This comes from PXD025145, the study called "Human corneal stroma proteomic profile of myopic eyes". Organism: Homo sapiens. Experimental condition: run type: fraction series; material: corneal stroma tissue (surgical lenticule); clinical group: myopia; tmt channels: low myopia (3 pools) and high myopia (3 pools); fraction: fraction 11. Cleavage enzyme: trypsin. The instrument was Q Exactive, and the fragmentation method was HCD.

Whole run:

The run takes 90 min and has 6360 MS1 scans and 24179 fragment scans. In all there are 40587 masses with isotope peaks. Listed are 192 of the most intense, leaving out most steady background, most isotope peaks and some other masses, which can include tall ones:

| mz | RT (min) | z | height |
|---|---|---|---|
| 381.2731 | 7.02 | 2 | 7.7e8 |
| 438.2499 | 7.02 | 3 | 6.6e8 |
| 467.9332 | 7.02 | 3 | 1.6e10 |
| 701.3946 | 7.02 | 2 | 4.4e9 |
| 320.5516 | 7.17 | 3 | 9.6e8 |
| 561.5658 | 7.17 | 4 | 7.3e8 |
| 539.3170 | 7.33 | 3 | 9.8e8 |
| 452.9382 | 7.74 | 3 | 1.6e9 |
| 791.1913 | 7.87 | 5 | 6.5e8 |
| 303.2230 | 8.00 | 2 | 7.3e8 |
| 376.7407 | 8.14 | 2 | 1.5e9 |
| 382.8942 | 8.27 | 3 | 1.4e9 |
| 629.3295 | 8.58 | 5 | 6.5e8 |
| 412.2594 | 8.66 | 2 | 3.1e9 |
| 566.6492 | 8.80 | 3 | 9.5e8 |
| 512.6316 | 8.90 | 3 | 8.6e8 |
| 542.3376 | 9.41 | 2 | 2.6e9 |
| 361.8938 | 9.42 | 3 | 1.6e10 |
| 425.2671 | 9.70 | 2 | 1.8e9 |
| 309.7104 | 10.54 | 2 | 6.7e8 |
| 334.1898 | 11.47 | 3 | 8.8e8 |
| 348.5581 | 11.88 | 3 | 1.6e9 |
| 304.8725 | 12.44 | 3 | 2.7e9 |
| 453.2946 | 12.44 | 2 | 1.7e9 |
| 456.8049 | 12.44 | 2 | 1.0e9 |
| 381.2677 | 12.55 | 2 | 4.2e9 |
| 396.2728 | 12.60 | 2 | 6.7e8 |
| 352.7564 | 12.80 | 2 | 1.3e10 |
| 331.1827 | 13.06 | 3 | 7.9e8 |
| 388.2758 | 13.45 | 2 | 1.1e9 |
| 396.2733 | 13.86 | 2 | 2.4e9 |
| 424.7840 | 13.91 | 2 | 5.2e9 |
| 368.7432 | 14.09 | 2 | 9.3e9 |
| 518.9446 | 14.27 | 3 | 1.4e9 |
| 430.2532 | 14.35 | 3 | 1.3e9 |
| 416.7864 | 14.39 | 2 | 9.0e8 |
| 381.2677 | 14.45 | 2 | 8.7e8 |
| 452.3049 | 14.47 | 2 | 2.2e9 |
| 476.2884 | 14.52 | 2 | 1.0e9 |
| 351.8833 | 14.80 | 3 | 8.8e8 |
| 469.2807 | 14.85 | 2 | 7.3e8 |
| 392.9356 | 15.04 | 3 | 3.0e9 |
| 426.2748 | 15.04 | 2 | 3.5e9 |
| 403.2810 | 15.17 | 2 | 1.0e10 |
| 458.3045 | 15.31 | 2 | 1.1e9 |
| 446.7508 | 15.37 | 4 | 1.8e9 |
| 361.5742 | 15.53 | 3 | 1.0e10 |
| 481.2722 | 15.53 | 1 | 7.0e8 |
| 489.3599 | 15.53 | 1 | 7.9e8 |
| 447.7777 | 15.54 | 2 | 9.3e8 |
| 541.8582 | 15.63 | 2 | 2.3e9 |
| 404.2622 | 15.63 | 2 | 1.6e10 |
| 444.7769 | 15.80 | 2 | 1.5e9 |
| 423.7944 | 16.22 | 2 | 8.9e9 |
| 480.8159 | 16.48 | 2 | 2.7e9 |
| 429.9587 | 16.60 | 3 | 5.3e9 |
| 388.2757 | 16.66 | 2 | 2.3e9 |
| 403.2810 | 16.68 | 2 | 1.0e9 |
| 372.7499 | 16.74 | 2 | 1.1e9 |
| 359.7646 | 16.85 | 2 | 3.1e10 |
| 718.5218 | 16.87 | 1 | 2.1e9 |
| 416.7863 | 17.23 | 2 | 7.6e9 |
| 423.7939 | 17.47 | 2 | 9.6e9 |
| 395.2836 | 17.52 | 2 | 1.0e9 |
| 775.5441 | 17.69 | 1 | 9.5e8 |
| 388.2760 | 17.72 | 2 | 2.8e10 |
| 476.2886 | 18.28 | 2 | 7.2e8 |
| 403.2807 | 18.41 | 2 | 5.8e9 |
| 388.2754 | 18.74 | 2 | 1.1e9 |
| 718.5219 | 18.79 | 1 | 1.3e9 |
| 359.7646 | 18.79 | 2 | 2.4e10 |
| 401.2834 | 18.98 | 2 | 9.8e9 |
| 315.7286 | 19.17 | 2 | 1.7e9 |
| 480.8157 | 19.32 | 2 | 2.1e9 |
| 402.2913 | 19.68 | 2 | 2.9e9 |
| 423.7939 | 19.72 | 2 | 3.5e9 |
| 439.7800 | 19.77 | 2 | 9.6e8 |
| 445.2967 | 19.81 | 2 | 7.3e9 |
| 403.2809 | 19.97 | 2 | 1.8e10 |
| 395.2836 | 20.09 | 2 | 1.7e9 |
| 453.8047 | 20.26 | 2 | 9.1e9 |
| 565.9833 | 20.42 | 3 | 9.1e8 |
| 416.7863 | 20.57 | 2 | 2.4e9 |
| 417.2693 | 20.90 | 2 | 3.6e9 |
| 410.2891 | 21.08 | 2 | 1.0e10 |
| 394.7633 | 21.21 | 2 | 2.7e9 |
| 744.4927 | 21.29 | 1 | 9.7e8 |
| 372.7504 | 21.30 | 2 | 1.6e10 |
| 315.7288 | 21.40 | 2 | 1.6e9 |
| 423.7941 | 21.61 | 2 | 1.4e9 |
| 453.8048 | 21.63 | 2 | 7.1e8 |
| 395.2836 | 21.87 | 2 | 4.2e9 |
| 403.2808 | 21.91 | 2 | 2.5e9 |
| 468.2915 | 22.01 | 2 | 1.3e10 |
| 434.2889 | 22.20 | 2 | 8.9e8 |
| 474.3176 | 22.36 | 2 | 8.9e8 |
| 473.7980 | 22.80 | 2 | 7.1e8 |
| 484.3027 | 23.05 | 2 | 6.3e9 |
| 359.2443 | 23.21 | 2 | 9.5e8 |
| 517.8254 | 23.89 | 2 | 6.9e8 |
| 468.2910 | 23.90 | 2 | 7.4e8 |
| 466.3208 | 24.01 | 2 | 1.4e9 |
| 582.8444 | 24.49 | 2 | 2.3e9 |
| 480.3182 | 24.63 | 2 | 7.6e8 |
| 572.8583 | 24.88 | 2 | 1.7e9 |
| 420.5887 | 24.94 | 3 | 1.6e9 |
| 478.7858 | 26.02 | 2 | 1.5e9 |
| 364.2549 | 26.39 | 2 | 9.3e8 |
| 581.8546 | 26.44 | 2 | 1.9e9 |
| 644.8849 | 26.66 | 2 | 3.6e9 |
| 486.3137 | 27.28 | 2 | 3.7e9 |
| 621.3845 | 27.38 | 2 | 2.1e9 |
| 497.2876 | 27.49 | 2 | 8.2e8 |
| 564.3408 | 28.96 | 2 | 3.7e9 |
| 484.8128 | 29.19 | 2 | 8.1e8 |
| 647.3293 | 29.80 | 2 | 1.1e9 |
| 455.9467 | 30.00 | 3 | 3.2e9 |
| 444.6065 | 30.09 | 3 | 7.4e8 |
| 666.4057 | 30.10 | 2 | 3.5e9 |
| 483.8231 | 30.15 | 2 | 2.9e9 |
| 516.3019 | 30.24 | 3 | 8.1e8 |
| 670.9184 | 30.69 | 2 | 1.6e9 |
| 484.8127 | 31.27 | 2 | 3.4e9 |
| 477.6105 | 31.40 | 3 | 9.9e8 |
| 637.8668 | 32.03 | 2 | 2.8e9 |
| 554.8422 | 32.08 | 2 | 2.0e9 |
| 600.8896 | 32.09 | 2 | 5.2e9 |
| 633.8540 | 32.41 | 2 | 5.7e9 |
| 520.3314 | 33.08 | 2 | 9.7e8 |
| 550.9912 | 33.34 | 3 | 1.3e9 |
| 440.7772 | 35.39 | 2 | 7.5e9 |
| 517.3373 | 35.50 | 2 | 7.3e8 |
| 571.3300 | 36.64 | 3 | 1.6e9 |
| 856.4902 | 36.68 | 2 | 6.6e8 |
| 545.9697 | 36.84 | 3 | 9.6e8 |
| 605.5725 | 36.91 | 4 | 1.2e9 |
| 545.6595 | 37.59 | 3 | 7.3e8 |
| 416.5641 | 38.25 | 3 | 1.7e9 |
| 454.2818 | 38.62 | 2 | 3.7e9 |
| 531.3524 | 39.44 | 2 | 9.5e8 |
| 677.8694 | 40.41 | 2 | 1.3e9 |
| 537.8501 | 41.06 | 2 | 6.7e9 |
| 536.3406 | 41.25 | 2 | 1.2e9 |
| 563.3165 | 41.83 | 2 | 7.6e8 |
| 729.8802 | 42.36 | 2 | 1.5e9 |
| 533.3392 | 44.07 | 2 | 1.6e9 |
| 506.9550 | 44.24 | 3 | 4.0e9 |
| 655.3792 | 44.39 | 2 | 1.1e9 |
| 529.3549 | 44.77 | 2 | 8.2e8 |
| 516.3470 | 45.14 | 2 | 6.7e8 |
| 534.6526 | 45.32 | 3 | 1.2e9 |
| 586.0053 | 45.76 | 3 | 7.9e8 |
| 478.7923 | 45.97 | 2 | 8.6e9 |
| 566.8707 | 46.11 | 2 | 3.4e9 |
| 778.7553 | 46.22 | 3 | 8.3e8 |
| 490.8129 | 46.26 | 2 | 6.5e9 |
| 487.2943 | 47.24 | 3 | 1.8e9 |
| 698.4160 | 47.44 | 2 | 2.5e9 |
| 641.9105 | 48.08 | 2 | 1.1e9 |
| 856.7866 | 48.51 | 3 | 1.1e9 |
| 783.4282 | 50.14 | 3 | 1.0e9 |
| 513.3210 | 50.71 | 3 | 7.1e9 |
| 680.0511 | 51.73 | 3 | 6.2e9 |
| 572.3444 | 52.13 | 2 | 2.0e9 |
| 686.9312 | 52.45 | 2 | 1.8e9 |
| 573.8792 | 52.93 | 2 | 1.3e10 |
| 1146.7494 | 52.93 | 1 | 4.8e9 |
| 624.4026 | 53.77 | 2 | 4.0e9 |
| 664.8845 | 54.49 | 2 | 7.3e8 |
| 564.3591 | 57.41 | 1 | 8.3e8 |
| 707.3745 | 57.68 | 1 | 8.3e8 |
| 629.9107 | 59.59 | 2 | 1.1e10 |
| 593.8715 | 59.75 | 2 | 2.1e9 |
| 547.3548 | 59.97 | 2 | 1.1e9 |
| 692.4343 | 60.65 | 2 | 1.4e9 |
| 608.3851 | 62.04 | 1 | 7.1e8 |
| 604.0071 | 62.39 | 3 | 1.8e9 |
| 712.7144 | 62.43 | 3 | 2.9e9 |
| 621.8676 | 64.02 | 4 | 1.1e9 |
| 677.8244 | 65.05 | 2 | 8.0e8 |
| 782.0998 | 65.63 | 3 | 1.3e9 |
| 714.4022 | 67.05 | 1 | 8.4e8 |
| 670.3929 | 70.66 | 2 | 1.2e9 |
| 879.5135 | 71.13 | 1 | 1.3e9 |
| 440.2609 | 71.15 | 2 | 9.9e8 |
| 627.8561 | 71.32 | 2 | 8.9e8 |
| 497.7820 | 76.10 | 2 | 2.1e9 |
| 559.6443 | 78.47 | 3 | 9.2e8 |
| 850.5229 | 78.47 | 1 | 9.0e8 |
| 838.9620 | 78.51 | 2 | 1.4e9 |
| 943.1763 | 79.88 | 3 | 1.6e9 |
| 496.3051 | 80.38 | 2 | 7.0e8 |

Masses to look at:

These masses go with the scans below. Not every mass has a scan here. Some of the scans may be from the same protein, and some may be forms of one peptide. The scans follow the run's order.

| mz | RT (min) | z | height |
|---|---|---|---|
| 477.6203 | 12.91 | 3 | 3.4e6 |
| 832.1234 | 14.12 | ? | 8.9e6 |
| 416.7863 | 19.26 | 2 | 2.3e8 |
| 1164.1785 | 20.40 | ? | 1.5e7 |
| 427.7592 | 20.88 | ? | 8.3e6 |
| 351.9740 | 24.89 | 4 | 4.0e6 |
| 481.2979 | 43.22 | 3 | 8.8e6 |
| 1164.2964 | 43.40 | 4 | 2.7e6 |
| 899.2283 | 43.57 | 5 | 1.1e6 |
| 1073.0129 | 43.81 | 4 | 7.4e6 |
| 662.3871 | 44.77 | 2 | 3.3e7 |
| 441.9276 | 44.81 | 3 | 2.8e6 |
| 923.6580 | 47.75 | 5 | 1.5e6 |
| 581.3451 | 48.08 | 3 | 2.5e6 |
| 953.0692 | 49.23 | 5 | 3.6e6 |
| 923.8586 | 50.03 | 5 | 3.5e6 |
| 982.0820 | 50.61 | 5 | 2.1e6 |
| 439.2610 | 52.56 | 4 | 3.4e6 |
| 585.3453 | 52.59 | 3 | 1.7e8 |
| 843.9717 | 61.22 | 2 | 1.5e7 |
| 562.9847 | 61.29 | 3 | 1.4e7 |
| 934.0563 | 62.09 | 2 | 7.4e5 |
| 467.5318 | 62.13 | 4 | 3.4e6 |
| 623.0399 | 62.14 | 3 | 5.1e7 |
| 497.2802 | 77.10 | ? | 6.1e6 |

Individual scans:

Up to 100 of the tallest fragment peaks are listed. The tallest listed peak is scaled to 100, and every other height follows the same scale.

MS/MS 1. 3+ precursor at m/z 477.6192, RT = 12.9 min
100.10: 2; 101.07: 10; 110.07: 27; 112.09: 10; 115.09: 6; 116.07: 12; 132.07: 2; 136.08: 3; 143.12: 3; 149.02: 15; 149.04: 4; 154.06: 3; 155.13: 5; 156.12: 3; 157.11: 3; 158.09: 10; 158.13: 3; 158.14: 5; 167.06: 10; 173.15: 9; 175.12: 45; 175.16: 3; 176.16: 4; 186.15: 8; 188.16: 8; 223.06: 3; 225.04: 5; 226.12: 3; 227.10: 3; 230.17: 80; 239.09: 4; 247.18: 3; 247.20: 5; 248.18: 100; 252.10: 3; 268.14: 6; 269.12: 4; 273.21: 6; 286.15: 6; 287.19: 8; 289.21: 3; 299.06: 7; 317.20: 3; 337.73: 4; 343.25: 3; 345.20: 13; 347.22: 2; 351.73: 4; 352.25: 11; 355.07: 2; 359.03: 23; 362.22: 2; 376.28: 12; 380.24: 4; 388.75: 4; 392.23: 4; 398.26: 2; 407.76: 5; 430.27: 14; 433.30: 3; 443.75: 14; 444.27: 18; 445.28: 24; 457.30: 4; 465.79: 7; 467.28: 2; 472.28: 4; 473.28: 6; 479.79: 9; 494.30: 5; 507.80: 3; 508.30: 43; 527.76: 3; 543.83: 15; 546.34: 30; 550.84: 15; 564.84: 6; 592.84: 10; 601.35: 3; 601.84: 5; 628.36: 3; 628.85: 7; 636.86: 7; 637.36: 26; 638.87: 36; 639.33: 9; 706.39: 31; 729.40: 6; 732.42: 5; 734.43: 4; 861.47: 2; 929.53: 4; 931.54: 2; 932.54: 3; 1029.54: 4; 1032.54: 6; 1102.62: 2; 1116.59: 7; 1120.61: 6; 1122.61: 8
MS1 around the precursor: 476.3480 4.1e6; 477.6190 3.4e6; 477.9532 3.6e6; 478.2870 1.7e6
Peak annotations: 230.17: cleaved tag, 175.12: y1, 508.30: b6^2, 444.27: b4^2, 543.83: y8^2, 345.20: b1, 158.09: y1-NH3, 101.07: immonium Q, 112.09: immonium R-NH3, 479.79: b5^2, 286.15: y2-NH3, 473.28: y4, 564.84: b7^2, 729.40: y7, 351.73: b2^2, 380.24: b3^2, 157.11: y1-H2O, 317.20: a1
Leading candidate: [TMT6plex]-DK[TMT6plex]GQAGLQR
How sure: 99%

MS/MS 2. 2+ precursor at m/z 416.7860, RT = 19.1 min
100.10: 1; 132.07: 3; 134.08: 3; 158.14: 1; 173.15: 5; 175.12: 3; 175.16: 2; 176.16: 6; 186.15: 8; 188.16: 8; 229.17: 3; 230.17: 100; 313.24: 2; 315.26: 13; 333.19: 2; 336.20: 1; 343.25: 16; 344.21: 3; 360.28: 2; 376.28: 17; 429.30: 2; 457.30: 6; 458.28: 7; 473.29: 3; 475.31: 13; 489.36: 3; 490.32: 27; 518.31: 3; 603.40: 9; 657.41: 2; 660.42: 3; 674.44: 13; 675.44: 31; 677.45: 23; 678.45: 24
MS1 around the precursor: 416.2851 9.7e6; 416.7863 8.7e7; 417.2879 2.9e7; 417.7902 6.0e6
Peak annotations: -
Leading candidate: unassigned

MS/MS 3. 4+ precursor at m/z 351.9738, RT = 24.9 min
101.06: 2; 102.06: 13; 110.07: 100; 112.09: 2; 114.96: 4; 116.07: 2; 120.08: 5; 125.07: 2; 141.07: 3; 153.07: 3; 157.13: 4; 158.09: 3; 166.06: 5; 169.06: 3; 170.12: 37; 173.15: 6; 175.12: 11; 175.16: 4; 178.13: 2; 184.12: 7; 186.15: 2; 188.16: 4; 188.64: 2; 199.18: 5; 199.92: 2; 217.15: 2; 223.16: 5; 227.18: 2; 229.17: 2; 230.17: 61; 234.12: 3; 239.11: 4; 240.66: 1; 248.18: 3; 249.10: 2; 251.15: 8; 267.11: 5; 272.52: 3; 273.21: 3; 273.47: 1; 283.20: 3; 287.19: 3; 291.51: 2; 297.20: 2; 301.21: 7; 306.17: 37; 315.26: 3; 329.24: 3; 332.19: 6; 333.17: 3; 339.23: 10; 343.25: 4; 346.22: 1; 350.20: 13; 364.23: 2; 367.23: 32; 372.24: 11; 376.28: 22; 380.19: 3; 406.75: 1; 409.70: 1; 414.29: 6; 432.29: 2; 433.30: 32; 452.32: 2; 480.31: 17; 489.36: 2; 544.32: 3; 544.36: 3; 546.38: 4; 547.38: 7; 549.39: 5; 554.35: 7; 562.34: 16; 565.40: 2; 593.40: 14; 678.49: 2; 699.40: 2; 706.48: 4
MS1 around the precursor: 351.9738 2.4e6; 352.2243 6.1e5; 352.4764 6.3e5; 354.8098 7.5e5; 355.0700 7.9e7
Peak annotations: 110.07: immonium H, 230.17: cleaved tag, 433.30: y2, 367.23: b1, 376.28: y1, 480.31: b2, 562.34: y3, 593.40: b3, 102.06: immonium E, 350.20: y4^2, 339.23: a1, 251.15: LH internal, 184.12: b1^2, 199.18: LL-CO internal, 267.11: HE internal, 223.16: LH-CO internal, 706.48: b4, 239.11: HE-CO internal, 544.32: y3-H2O, 249.10: HE-H2O internal, 227.18: LL internal, 217.15: y2^2, 699.40: y4, 364.23: LLH internal, 565.40: a3, 452.32: a2, 188.64: y1^2, 678.49: a4, 297.20: b3^2, 240.66: b2^2, 406.75: y5^2
Leading candidate: [TMT6plex]-HLLLHEGK[TMT6plex]
How sure: 99%

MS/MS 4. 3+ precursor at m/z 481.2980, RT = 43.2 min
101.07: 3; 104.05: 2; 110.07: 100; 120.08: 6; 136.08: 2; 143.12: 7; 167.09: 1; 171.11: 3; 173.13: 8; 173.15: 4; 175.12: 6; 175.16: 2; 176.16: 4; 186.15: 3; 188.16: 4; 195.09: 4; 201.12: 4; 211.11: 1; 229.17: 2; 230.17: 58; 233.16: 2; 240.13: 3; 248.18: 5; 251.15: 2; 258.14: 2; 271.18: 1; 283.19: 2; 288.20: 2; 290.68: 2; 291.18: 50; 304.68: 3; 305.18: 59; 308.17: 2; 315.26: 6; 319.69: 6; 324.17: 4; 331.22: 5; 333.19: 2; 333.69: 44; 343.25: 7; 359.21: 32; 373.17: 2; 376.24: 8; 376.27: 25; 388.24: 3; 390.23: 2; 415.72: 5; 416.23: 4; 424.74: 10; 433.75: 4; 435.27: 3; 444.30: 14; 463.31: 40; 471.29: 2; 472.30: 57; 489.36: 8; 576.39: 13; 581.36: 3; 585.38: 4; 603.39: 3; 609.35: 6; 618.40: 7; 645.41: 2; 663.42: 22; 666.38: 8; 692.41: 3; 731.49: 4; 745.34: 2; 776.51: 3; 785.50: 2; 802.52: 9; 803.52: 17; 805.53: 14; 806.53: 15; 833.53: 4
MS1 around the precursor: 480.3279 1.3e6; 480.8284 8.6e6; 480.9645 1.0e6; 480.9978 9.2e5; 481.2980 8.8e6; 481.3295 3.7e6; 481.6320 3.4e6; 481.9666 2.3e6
Peak annotations: 110.07: immonium H, 305.18: b3^2, 230.17: cleaved tag, 472.30: b2, 333.69: b4^2, 463.31: y2, 359.21: b1, 376.27: y1, 663.42: y4, 444.30: a2, 576.39: y3, 424.74: b6-H2O^2, 173.13: LS-CO internal, 666.38: b4, 143.12: GL-CO internal, 609.35: b3, 331.22: a1, 833.53: y6, 195.09: HG internal, 201.12: LS internal, 433.75: b6^2, 581.36: a3, 171.11: GL internal, 776.51: y5, 240.13: GLS-H2O internal, 390.23: b5^2, 258.14: GLS internal, 251.15: IH internal, 645.41: y4-H2O, 308.17: IHG internal, 167.09: HG-CO internal
Leading candidate: [TMT6plex]-EIHGLSLSK[TMT6plex]
How sure: 99%

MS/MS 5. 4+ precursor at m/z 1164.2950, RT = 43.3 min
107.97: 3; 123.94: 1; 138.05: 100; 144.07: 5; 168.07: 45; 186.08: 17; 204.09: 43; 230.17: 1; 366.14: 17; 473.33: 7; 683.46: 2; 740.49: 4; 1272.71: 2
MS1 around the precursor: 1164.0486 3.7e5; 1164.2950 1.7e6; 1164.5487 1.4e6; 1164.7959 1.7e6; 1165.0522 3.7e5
Peak annotations: -
Leading candidate: none found

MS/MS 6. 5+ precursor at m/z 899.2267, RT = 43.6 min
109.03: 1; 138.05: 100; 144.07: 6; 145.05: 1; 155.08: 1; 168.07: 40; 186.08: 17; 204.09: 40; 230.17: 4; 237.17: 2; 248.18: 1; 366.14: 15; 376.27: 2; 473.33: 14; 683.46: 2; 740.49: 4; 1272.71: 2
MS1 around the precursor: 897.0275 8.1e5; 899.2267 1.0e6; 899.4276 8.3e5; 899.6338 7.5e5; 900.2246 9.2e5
Peak annotations: -
Leading candidate: no reliable match

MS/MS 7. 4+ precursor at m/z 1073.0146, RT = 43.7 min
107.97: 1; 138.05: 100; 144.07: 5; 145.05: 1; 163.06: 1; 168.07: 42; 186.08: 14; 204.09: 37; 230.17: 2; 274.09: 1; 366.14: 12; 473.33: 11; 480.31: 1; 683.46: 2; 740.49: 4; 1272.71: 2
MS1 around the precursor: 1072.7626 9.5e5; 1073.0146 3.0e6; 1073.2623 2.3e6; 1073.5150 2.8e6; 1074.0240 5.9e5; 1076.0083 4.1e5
Peak annotations: -
Leading candidate: not identified

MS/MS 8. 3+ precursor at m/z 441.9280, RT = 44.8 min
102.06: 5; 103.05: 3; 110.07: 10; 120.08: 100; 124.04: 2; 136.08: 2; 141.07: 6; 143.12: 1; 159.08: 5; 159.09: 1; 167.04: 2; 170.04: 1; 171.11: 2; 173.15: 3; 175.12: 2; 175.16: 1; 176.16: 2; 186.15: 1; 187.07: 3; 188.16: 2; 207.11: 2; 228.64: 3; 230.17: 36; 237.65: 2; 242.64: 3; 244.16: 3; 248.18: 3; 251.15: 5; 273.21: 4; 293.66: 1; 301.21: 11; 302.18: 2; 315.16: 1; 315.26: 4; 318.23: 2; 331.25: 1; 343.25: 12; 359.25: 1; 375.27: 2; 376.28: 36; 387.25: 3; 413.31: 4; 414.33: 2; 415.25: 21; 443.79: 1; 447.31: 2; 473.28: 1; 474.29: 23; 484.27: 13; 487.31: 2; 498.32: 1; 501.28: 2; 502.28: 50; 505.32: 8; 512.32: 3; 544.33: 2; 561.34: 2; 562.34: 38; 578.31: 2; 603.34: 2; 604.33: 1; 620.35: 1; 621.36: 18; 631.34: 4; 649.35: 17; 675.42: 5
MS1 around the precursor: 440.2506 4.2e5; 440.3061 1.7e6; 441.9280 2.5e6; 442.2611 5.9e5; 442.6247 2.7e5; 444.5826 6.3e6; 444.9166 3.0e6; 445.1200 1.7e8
Peak annotations: 120.08: immonium F, 502.28: b3, 562.34: y3, 376.28: y1, 230.17: cleaved tag, 474.29: a3, 415.25: b2, 621.36: a4, 649.35: b4, 484.27: b3-H2O, 301.21: b1, 505.32: y2, 159.08: GE-CO internal, 102.06: immonium E, 675.42: y4, 273.21: a1, 631.34: b4-H2O, 244.16: y2-H2O^2, 387.25: a2, 187.07: GE internal, 487.31: y2-H2O, 171.11: LG internal, 544.33: y3-H2O, 359.25: y1-NH3, 143.12: LG-CO internal
Leading candidate: [TMT6plex]-ANSFLGEK[TMT6plex]
How sure: 99%

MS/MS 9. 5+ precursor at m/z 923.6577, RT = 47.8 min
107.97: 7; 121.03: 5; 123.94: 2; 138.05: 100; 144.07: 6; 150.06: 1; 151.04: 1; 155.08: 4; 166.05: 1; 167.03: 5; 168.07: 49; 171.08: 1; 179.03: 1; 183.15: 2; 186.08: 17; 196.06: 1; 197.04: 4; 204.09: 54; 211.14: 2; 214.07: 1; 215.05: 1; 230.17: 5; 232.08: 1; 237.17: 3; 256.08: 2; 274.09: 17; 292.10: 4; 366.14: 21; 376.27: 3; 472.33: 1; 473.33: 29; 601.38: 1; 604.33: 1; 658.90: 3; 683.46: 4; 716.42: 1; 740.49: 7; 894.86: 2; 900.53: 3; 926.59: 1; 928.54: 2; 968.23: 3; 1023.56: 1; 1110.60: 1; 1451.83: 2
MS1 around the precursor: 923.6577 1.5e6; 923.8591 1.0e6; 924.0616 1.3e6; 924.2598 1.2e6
Peak annotations: -
Leading candidate: not identified

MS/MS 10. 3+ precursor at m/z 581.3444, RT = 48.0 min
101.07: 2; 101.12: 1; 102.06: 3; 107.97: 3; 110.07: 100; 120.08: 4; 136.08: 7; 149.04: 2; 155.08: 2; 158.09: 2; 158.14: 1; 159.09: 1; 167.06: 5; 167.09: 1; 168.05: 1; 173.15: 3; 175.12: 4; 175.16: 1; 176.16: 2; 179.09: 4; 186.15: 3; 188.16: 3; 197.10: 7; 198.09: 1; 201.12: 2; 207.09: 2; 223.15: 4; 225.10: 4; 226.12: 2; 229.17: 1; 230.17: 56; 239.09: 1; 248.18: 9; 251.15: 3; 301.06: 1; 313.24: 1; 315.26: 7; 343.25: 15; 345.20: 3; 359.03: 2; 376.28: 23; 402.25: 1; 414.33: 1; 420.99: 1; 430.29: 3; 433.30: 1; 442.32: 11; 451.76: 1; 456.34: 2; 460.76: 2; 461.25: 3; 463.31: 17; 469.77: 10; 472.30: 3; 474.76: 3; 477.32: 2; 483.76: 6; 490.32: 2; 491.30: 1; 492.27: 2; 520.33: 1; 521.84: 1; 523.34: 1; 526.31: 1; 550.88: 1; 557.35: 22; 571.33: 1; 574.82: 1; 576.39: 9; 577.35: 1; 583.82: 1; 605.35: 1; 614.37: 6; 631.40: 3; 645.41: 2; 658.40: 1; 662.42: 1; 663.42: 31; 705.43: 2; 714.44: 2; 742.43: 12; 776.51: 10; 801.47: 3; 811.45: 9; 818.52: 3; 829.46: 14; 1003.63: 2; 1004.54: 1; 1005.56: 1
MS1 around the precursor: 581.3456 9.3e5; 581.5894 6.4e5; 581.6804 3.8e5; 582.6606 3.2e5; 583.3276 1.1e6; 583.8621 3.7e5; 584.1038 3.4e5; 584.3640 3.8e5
Peak annotations: 110.07: immonium H, 230.17: cleaved tag, 663.42: y4, 376.28: y1, 557.35: b3, 463.31: y2, 343.25: b1, 829.46: b6, 742.43: b5, 442.32: b2, 776.51: y5, 811.45: b6-H2O, 576.39: y3, 315.26: a1, 197.10: SH-CO internal, 483.76: b7^2, 614.37: b4, 223.15: y2-H2O^2, 225.10: SH internal, 474.76: b7-H2O^2, 801.47: a6, 251.15: HI internal, 101.07: immonium Q, 714.44: a5, 201.12: IS internal, 207.09: SH-H2O internal, 645.41: y4-H2O, 574.82: b9-H2O^2, 583.82: b9^2, 414.33: a2
Leading candidate: [TMT6plex]-LVN[Deamidated]GQSHISLSK[TMT6plex]
How sure: 99%

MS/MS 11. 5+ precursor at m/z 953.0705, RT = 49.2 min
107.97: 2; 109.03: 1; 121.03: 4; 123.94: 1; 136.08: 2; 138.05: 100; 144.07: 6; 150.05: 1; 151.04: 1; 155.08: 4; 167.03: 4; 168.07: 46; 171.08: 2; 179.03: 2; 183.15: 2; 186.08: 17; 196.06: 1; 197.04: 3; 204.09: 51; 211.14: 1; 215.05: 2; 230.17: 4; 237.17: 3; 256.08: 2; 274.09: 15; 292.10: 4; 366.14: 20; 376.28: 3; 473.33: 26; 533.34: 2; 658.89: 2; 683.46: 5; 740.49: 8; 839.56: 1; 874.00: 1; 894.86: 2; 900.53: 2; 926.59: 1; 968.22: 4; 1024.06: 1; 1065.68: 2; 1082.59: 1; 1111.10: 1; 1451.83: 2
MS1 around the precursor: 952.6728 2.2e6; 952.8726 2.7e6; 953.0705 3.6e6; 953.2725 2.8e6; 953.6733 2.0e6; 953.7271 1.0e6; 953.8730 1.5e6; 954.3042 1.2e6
Peak annotations: -
Leading candidate: unassigned

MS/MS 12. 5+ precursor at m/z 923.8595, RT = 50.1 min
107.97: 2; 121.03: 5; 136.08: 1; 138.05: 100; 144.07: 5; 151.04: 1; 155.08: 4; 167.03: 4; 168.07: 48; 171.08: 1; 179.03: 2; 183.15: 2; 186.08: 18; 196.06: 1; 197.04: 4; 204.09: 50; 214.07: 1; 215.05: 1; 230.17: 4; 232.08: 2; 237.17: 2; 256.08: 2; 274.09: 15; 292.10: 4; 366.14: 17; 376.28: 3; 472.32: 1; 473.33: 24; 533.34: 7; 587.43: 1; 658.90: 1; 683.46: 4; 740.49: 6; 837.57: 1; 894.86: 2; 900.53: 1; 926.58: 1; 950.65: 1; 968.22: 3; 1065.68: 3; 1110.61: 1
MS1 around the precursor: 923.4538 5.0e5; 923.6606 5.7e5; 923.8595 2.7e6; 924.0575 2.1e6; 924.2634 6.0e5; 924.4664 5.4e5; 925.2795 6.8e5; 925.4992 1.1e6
Peak annotations: -
Leading candidate: unknown

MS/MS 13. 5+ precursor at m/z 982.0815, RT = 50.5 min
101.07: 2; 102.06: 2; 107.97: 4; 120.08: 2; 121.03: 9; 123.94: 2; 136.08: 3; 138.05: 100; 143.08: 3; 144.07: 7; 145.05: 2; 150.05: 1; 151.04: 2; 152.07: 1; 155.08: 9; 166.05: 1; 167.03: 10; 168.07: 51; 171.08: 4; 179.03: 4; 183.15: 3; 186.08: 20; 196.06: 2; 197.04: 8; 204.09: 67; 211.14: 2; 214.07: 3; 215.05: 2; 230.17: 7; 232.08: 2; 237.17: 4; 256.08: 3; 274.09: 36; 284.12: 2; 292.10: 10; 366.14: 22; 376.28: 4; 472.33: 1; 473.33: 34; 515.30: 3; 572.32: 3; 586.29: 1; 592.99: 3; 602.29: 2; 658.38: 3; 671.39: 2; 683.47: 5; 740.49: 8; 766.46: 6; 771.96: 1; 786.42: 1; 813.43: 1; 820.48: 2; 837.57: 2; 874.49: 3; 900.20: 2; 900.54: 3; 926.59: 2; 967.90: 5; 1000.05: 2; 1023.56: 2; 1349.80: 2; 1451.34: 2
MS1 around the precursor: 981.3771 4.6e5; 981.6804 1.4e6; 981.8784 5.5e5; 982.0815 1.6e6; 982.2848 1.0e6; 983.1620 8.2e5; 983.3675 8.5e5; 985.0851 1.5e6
Peak annotations: 138.05: oxonium HexNAc fragment, 204.09: oxonium HexNAc, 168.07: oxonium HexNAc-2H2O, 274.09: oxonium NeuAc-H2O, 473.33: y2, 366.14: oxonium HexHexNAc, 186.08: oxonium HexNAc-H2O, 292.10: oxonium NeuAc, 155.08: GP internal, 740.49: y5, 230.17: cleaved tag, 144.07: oxonium HexNAc fragment, 967.90: Y1^3, 683.47: y4, 376.28: y1, 237.17: y2^2, 900.54: Y0^3 iso1, 183.15: PL-CO internal, 211.14: PL internal, 926.59: y7, 102.06: immonium E, 1349.80: Y0^2, 900.20: Y0^3, 837.57: b3, 1451.34: Y1^2, 1000.05: y16^2, 771.96: b9^2
Leading candidate: [TMT6plex]-K[TMT6plex]LHINHNNLTESVGPLPK[TMT6plex], glycosylated (about 2206 Da of glycan, composition uncertain), taking the precursor as the M+2 isotope peak
How sure: 90%

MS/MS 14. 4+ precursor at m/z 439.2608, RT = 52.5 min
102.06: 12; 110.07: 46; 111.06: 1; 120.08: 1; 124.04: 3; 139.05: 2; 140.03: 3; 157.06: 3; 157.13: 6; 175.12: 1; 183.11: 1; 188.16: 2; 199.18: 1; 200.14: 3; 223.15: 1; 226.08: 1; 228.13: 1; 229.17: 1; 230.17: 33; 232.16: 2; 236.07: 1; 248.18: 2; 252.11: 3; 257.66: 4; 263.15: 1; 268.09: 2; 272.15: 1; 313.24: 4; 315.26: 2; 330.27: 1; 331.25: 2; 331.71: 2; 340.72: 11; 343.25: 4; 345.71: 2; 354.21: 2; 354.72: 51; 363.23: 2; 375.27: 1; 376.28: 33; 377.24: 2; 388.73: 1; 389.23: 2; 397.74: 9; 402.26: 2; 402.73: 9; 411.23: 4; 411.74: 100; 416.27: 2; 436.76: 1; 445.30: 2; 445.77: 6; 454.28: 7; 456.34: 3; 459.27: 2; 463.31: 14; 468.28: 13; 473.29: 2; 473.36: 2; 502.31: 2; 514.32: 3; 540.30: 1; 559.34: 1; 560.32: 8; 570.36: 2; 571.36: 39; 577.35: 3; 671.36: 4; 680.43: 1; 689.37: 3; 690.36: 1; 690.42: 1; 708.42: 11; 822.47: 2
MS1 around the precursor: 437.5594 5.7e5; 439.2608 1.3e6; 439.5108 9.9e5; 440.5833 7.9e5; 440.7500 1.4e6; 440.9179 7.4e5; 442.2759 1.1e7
Peak annotations: 411.74: b5^2, 354.72: b4^2, 110.07: immonium H, 571.36: b3, 230.17: cleaved tag, 376.28: y1, 463.31: y2, 468.28: b6^2, 102.06: immonium E, 708.42: b4, 402.73: b5-H2O^2, 560.32: y3-NH3, 343.25: b1, 456.34: b2, 200.14: NL-CO internal, 252.11: HN internal, 577.35: y3, 689.37: y4-NH3, 345.71: b4-H2O^2, 459.27: b6-H2O^2, 445.30: y2-H2O, 232.16: y2^2, 315.26: a1, 822.47: b5, 680.43: a4, 223.15: y2-H2O^2, 228.13: NL internal, 559.34: y3-H2O
Leading candidate: [TMT6plex]-ILDHNLLENSK[TMT6plex]
How sure: 99%

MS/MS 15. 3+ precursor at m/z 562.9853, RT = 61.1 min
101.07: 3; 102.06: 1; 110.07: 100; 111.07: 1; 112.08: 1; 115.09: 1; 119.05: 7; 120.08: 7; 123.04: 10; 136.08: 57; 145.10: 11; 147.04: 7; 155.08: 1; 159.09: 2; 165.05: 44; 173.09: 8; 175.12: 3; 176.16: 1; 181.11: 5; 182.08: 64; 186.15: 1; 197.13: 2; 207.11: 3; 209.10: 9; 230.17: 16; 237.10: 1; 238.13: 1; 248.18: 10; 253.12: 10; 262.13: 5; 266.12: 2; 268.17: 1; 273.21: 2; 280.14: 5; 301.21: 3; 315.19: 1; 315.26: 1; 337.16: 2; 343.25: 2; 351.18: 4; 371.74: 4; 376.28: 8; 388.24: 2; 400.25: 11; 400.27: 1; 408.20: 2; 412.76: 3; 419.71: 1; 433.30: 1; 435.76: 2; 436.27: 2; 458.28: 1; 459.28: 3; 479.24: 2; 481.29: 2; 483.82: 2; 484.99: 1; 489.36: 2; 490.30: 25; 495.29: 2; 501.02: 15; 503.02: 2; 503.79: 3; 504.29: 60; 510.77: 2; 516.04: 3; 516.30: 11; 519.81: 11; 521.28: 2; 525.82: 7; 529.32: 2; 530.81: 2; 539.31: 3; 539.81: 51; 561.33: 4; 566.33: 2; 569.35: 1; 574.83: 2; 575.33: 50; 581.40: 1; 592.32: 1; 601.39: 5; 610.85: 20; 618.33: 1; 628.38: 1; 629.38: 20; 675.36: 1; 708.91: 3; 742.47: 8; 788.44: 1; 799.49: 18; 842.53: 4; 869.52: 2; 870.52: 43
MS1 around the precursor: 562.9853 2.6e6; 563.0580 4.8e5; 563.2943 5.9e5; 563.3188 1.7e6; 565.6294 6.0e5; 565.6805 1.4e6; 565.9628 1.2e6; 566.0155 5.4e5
Peak annotations: 110.07: immonium H, 182.08: y1, 504.29: b9^2, 136.08: immonium Y, 539.81: b10^2, 575.33: b11^2, 870.52: b8, 629.38: b5, 610.85: b12^2, 799.49: b7, 230.17: cleaved tag, 516.30: b4, 145.10: TA-CO internal, 253.12: y2, 209.10: AH internal, 173.09: TA internal, 742.47: b6, 280.14: AHA internal, 181.11: AH-CO internal, 601.39: a5, 351.18: AHAA internal, 842.53: a8, 301.21: b1, 708.91: b14-H2O^2, 459.28: b3, 495.29: b9-H2O^2, 530.81: b10-H2O^2, 388.24: b2, 266.12: GAH internal, 566.33: b11-H2O^2, 273.21: a1, 337.16: GAHA internal, 155.08: TA-H2O internal
Leading candidate: [TMT6plex]-ASAGLLGAHAAAITAY
How sure: 99%

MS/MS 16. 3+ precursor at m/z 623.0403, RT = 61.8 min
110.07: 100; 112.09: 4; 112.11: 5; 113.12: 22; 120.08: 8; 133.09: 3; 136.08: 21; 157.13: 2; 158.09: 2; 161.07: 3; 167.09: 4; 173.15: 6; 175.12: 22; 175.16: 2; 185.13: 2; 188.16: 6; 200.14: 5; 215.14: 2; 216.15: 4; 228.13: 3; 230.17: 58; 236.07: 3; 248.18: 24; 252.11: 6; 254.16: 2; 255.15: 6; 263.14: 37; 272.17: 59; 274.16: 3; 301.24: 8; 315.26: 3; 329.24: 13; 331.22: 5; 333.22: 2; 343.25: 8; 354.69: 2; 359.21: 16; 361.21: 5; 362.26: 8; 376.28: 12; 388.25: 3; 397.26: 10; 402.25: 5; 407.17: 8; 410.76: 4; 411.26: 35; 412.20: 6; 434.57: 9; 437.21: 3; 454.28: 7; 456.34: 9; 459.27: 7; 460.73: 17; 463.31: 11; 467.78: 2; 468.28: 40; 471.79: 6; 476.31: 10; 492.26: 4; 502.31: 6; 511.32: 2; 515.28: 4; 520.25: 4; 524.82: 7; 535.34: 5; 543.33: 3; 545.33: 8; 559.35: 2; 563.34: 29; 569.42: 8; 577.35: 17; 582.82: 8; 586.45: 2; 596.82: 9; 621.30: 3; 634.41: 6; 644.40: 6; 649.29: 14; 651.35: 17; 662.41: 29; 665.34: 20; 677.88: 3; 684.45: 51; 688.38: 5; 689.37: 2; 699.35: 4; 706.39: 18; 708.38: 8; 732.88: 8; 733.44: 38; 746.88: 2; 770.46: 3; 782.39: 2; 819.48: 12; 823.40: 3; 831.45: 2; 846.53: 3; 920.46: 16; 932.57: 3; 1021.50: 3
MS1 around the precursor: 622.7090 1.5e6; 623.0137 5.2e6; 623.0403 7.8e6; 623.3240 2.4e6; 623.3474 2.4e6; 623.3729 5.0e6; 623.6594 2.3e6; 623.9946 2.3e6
Relative to scan 14, the neutral mass is about 113.08 Da heavier. Shared peaks include scan 14's b1, b2, y1, y2 and y3. Moved by the same mass, divided by the ion's charge: scan 14's b3 to 684.45 (b4 here), b4^2 to 411.26 (b5^2 here), b5^2 to 468.28 (b6^2 here), b6^2 to 524.82 (b7^2 here).
Peak annotations: 110.07: immonium H, 230.17: cleaved tag, 684.45: b4, 468.28: b6^2, 411.26: b5^2, 706.39: y4, 577.35: y3, 819.48: y5, 376.28: y1, 463.31: y2, 456.34: b2, 343.25: b1, 569.42: b3, 459.27: b6-H2O^2, 524.82: b7^2, 688.38: y4-H2O, 402.25: b5-H2O^2, 315.26: a1, 932.57: y6, 689.37: y4-NH3
Leading candidate: [TMT6plex]-LILDHNLLENSK[TMT6plex]
How sure: 99%

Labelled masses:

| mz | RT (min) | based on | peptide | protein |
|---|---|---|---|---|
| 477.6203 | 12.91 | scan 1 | [TMT6plex]-DK[TMT6plex]GQAGLQR | C4A (or a close relative) |
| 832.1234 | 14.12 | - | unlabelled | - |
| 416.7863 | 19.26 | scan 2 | unlabelled | - |
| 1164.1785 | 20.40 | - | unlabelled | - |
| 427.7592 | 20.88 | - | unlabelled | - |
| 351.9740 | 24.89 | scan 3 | [TMT6plex]-HLLLHEGK[TMT6plex] | C4A (or a close relative) |
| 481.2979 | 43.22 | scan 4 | [TMT6plex]-EIHGLSLSK[TMT6plex] | C4A (or a close relative) |
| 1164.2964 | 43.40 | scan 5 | unlabelled | - |
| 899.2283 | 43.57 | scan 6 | unlabelled | - |
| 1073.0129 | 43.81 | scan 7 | unlabelled | - |
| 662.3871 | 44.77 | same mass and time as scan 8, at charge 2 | [TMT6plex]-ANSFLGEK[TMT6plex] | C4A |
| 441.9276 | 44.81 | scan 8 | [TMT6plex]-ANSFLGEK[TMT6plex] | C4A |
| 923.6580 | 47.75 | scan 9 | unlabelled | - |
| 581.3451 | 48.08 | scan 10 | [TMT6plex]-LVN[Deamidated]GQSHISLSK[TMT6plex] | C4A (or a close relative) |
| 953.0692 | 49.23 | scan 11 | unlabelled | - |
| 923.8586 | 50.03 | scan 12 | unlabelled | - |
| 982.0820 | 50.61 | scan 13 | [TMT6plex]-K[TMT6plex]LHINHNNLTESVGPLPK[TMT6plex] carrying about 2206 Da of N-glycan of unsettled composition, taking the precursor as the M+2 isotope peak | LUM |
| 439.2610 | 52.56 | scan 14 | [TMT6plex]-ILDHNLLENSK[TMT6plex] | LUM |
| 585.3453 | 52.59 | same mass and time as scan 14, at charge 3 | [TMT6plex]-ILDHNLLENSK[TMT6plex] | LUM |
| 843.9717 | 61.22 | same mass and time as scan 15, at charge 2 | [TMT6plex]-ASAGLLGAHAAAITAY | C4A (or a close relative) |
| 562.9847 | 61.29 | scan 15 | [TMT6plex]-ASAGLLGAHAAAITAY | C4A (or a close relative) |
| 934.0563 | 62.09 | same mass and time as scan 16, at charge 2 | [TMT6plex]-LILDHNLLENSK[TMT6plex] | LUM |
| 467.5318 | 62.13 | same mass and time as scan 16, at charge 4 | [TMT6plex]-LILDHNLLENSK[TMT6plex] | LUM |
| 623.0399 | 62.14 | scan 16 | [TMT6plex]-LILDHNLLENSK[TMT6plex] | LUM |
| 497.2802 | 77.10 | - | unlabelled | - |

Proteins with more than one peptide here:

- Scans 1, 3, 4, 8, 10 and 15: 6 peptides of Complement C4-A (C4A, P0C0L4). These scans cover residues 305-316, 748-756, 807-815, 1175-1198 and 1271-1278 of its 1744 residues. 5 of the peptides could also come from a close relative.
- Scans 13, 14 and 16: 3 peptides of Lumican (LUM, P51884). These scans cover residues 95-106 and 120-137 of its 338 residues.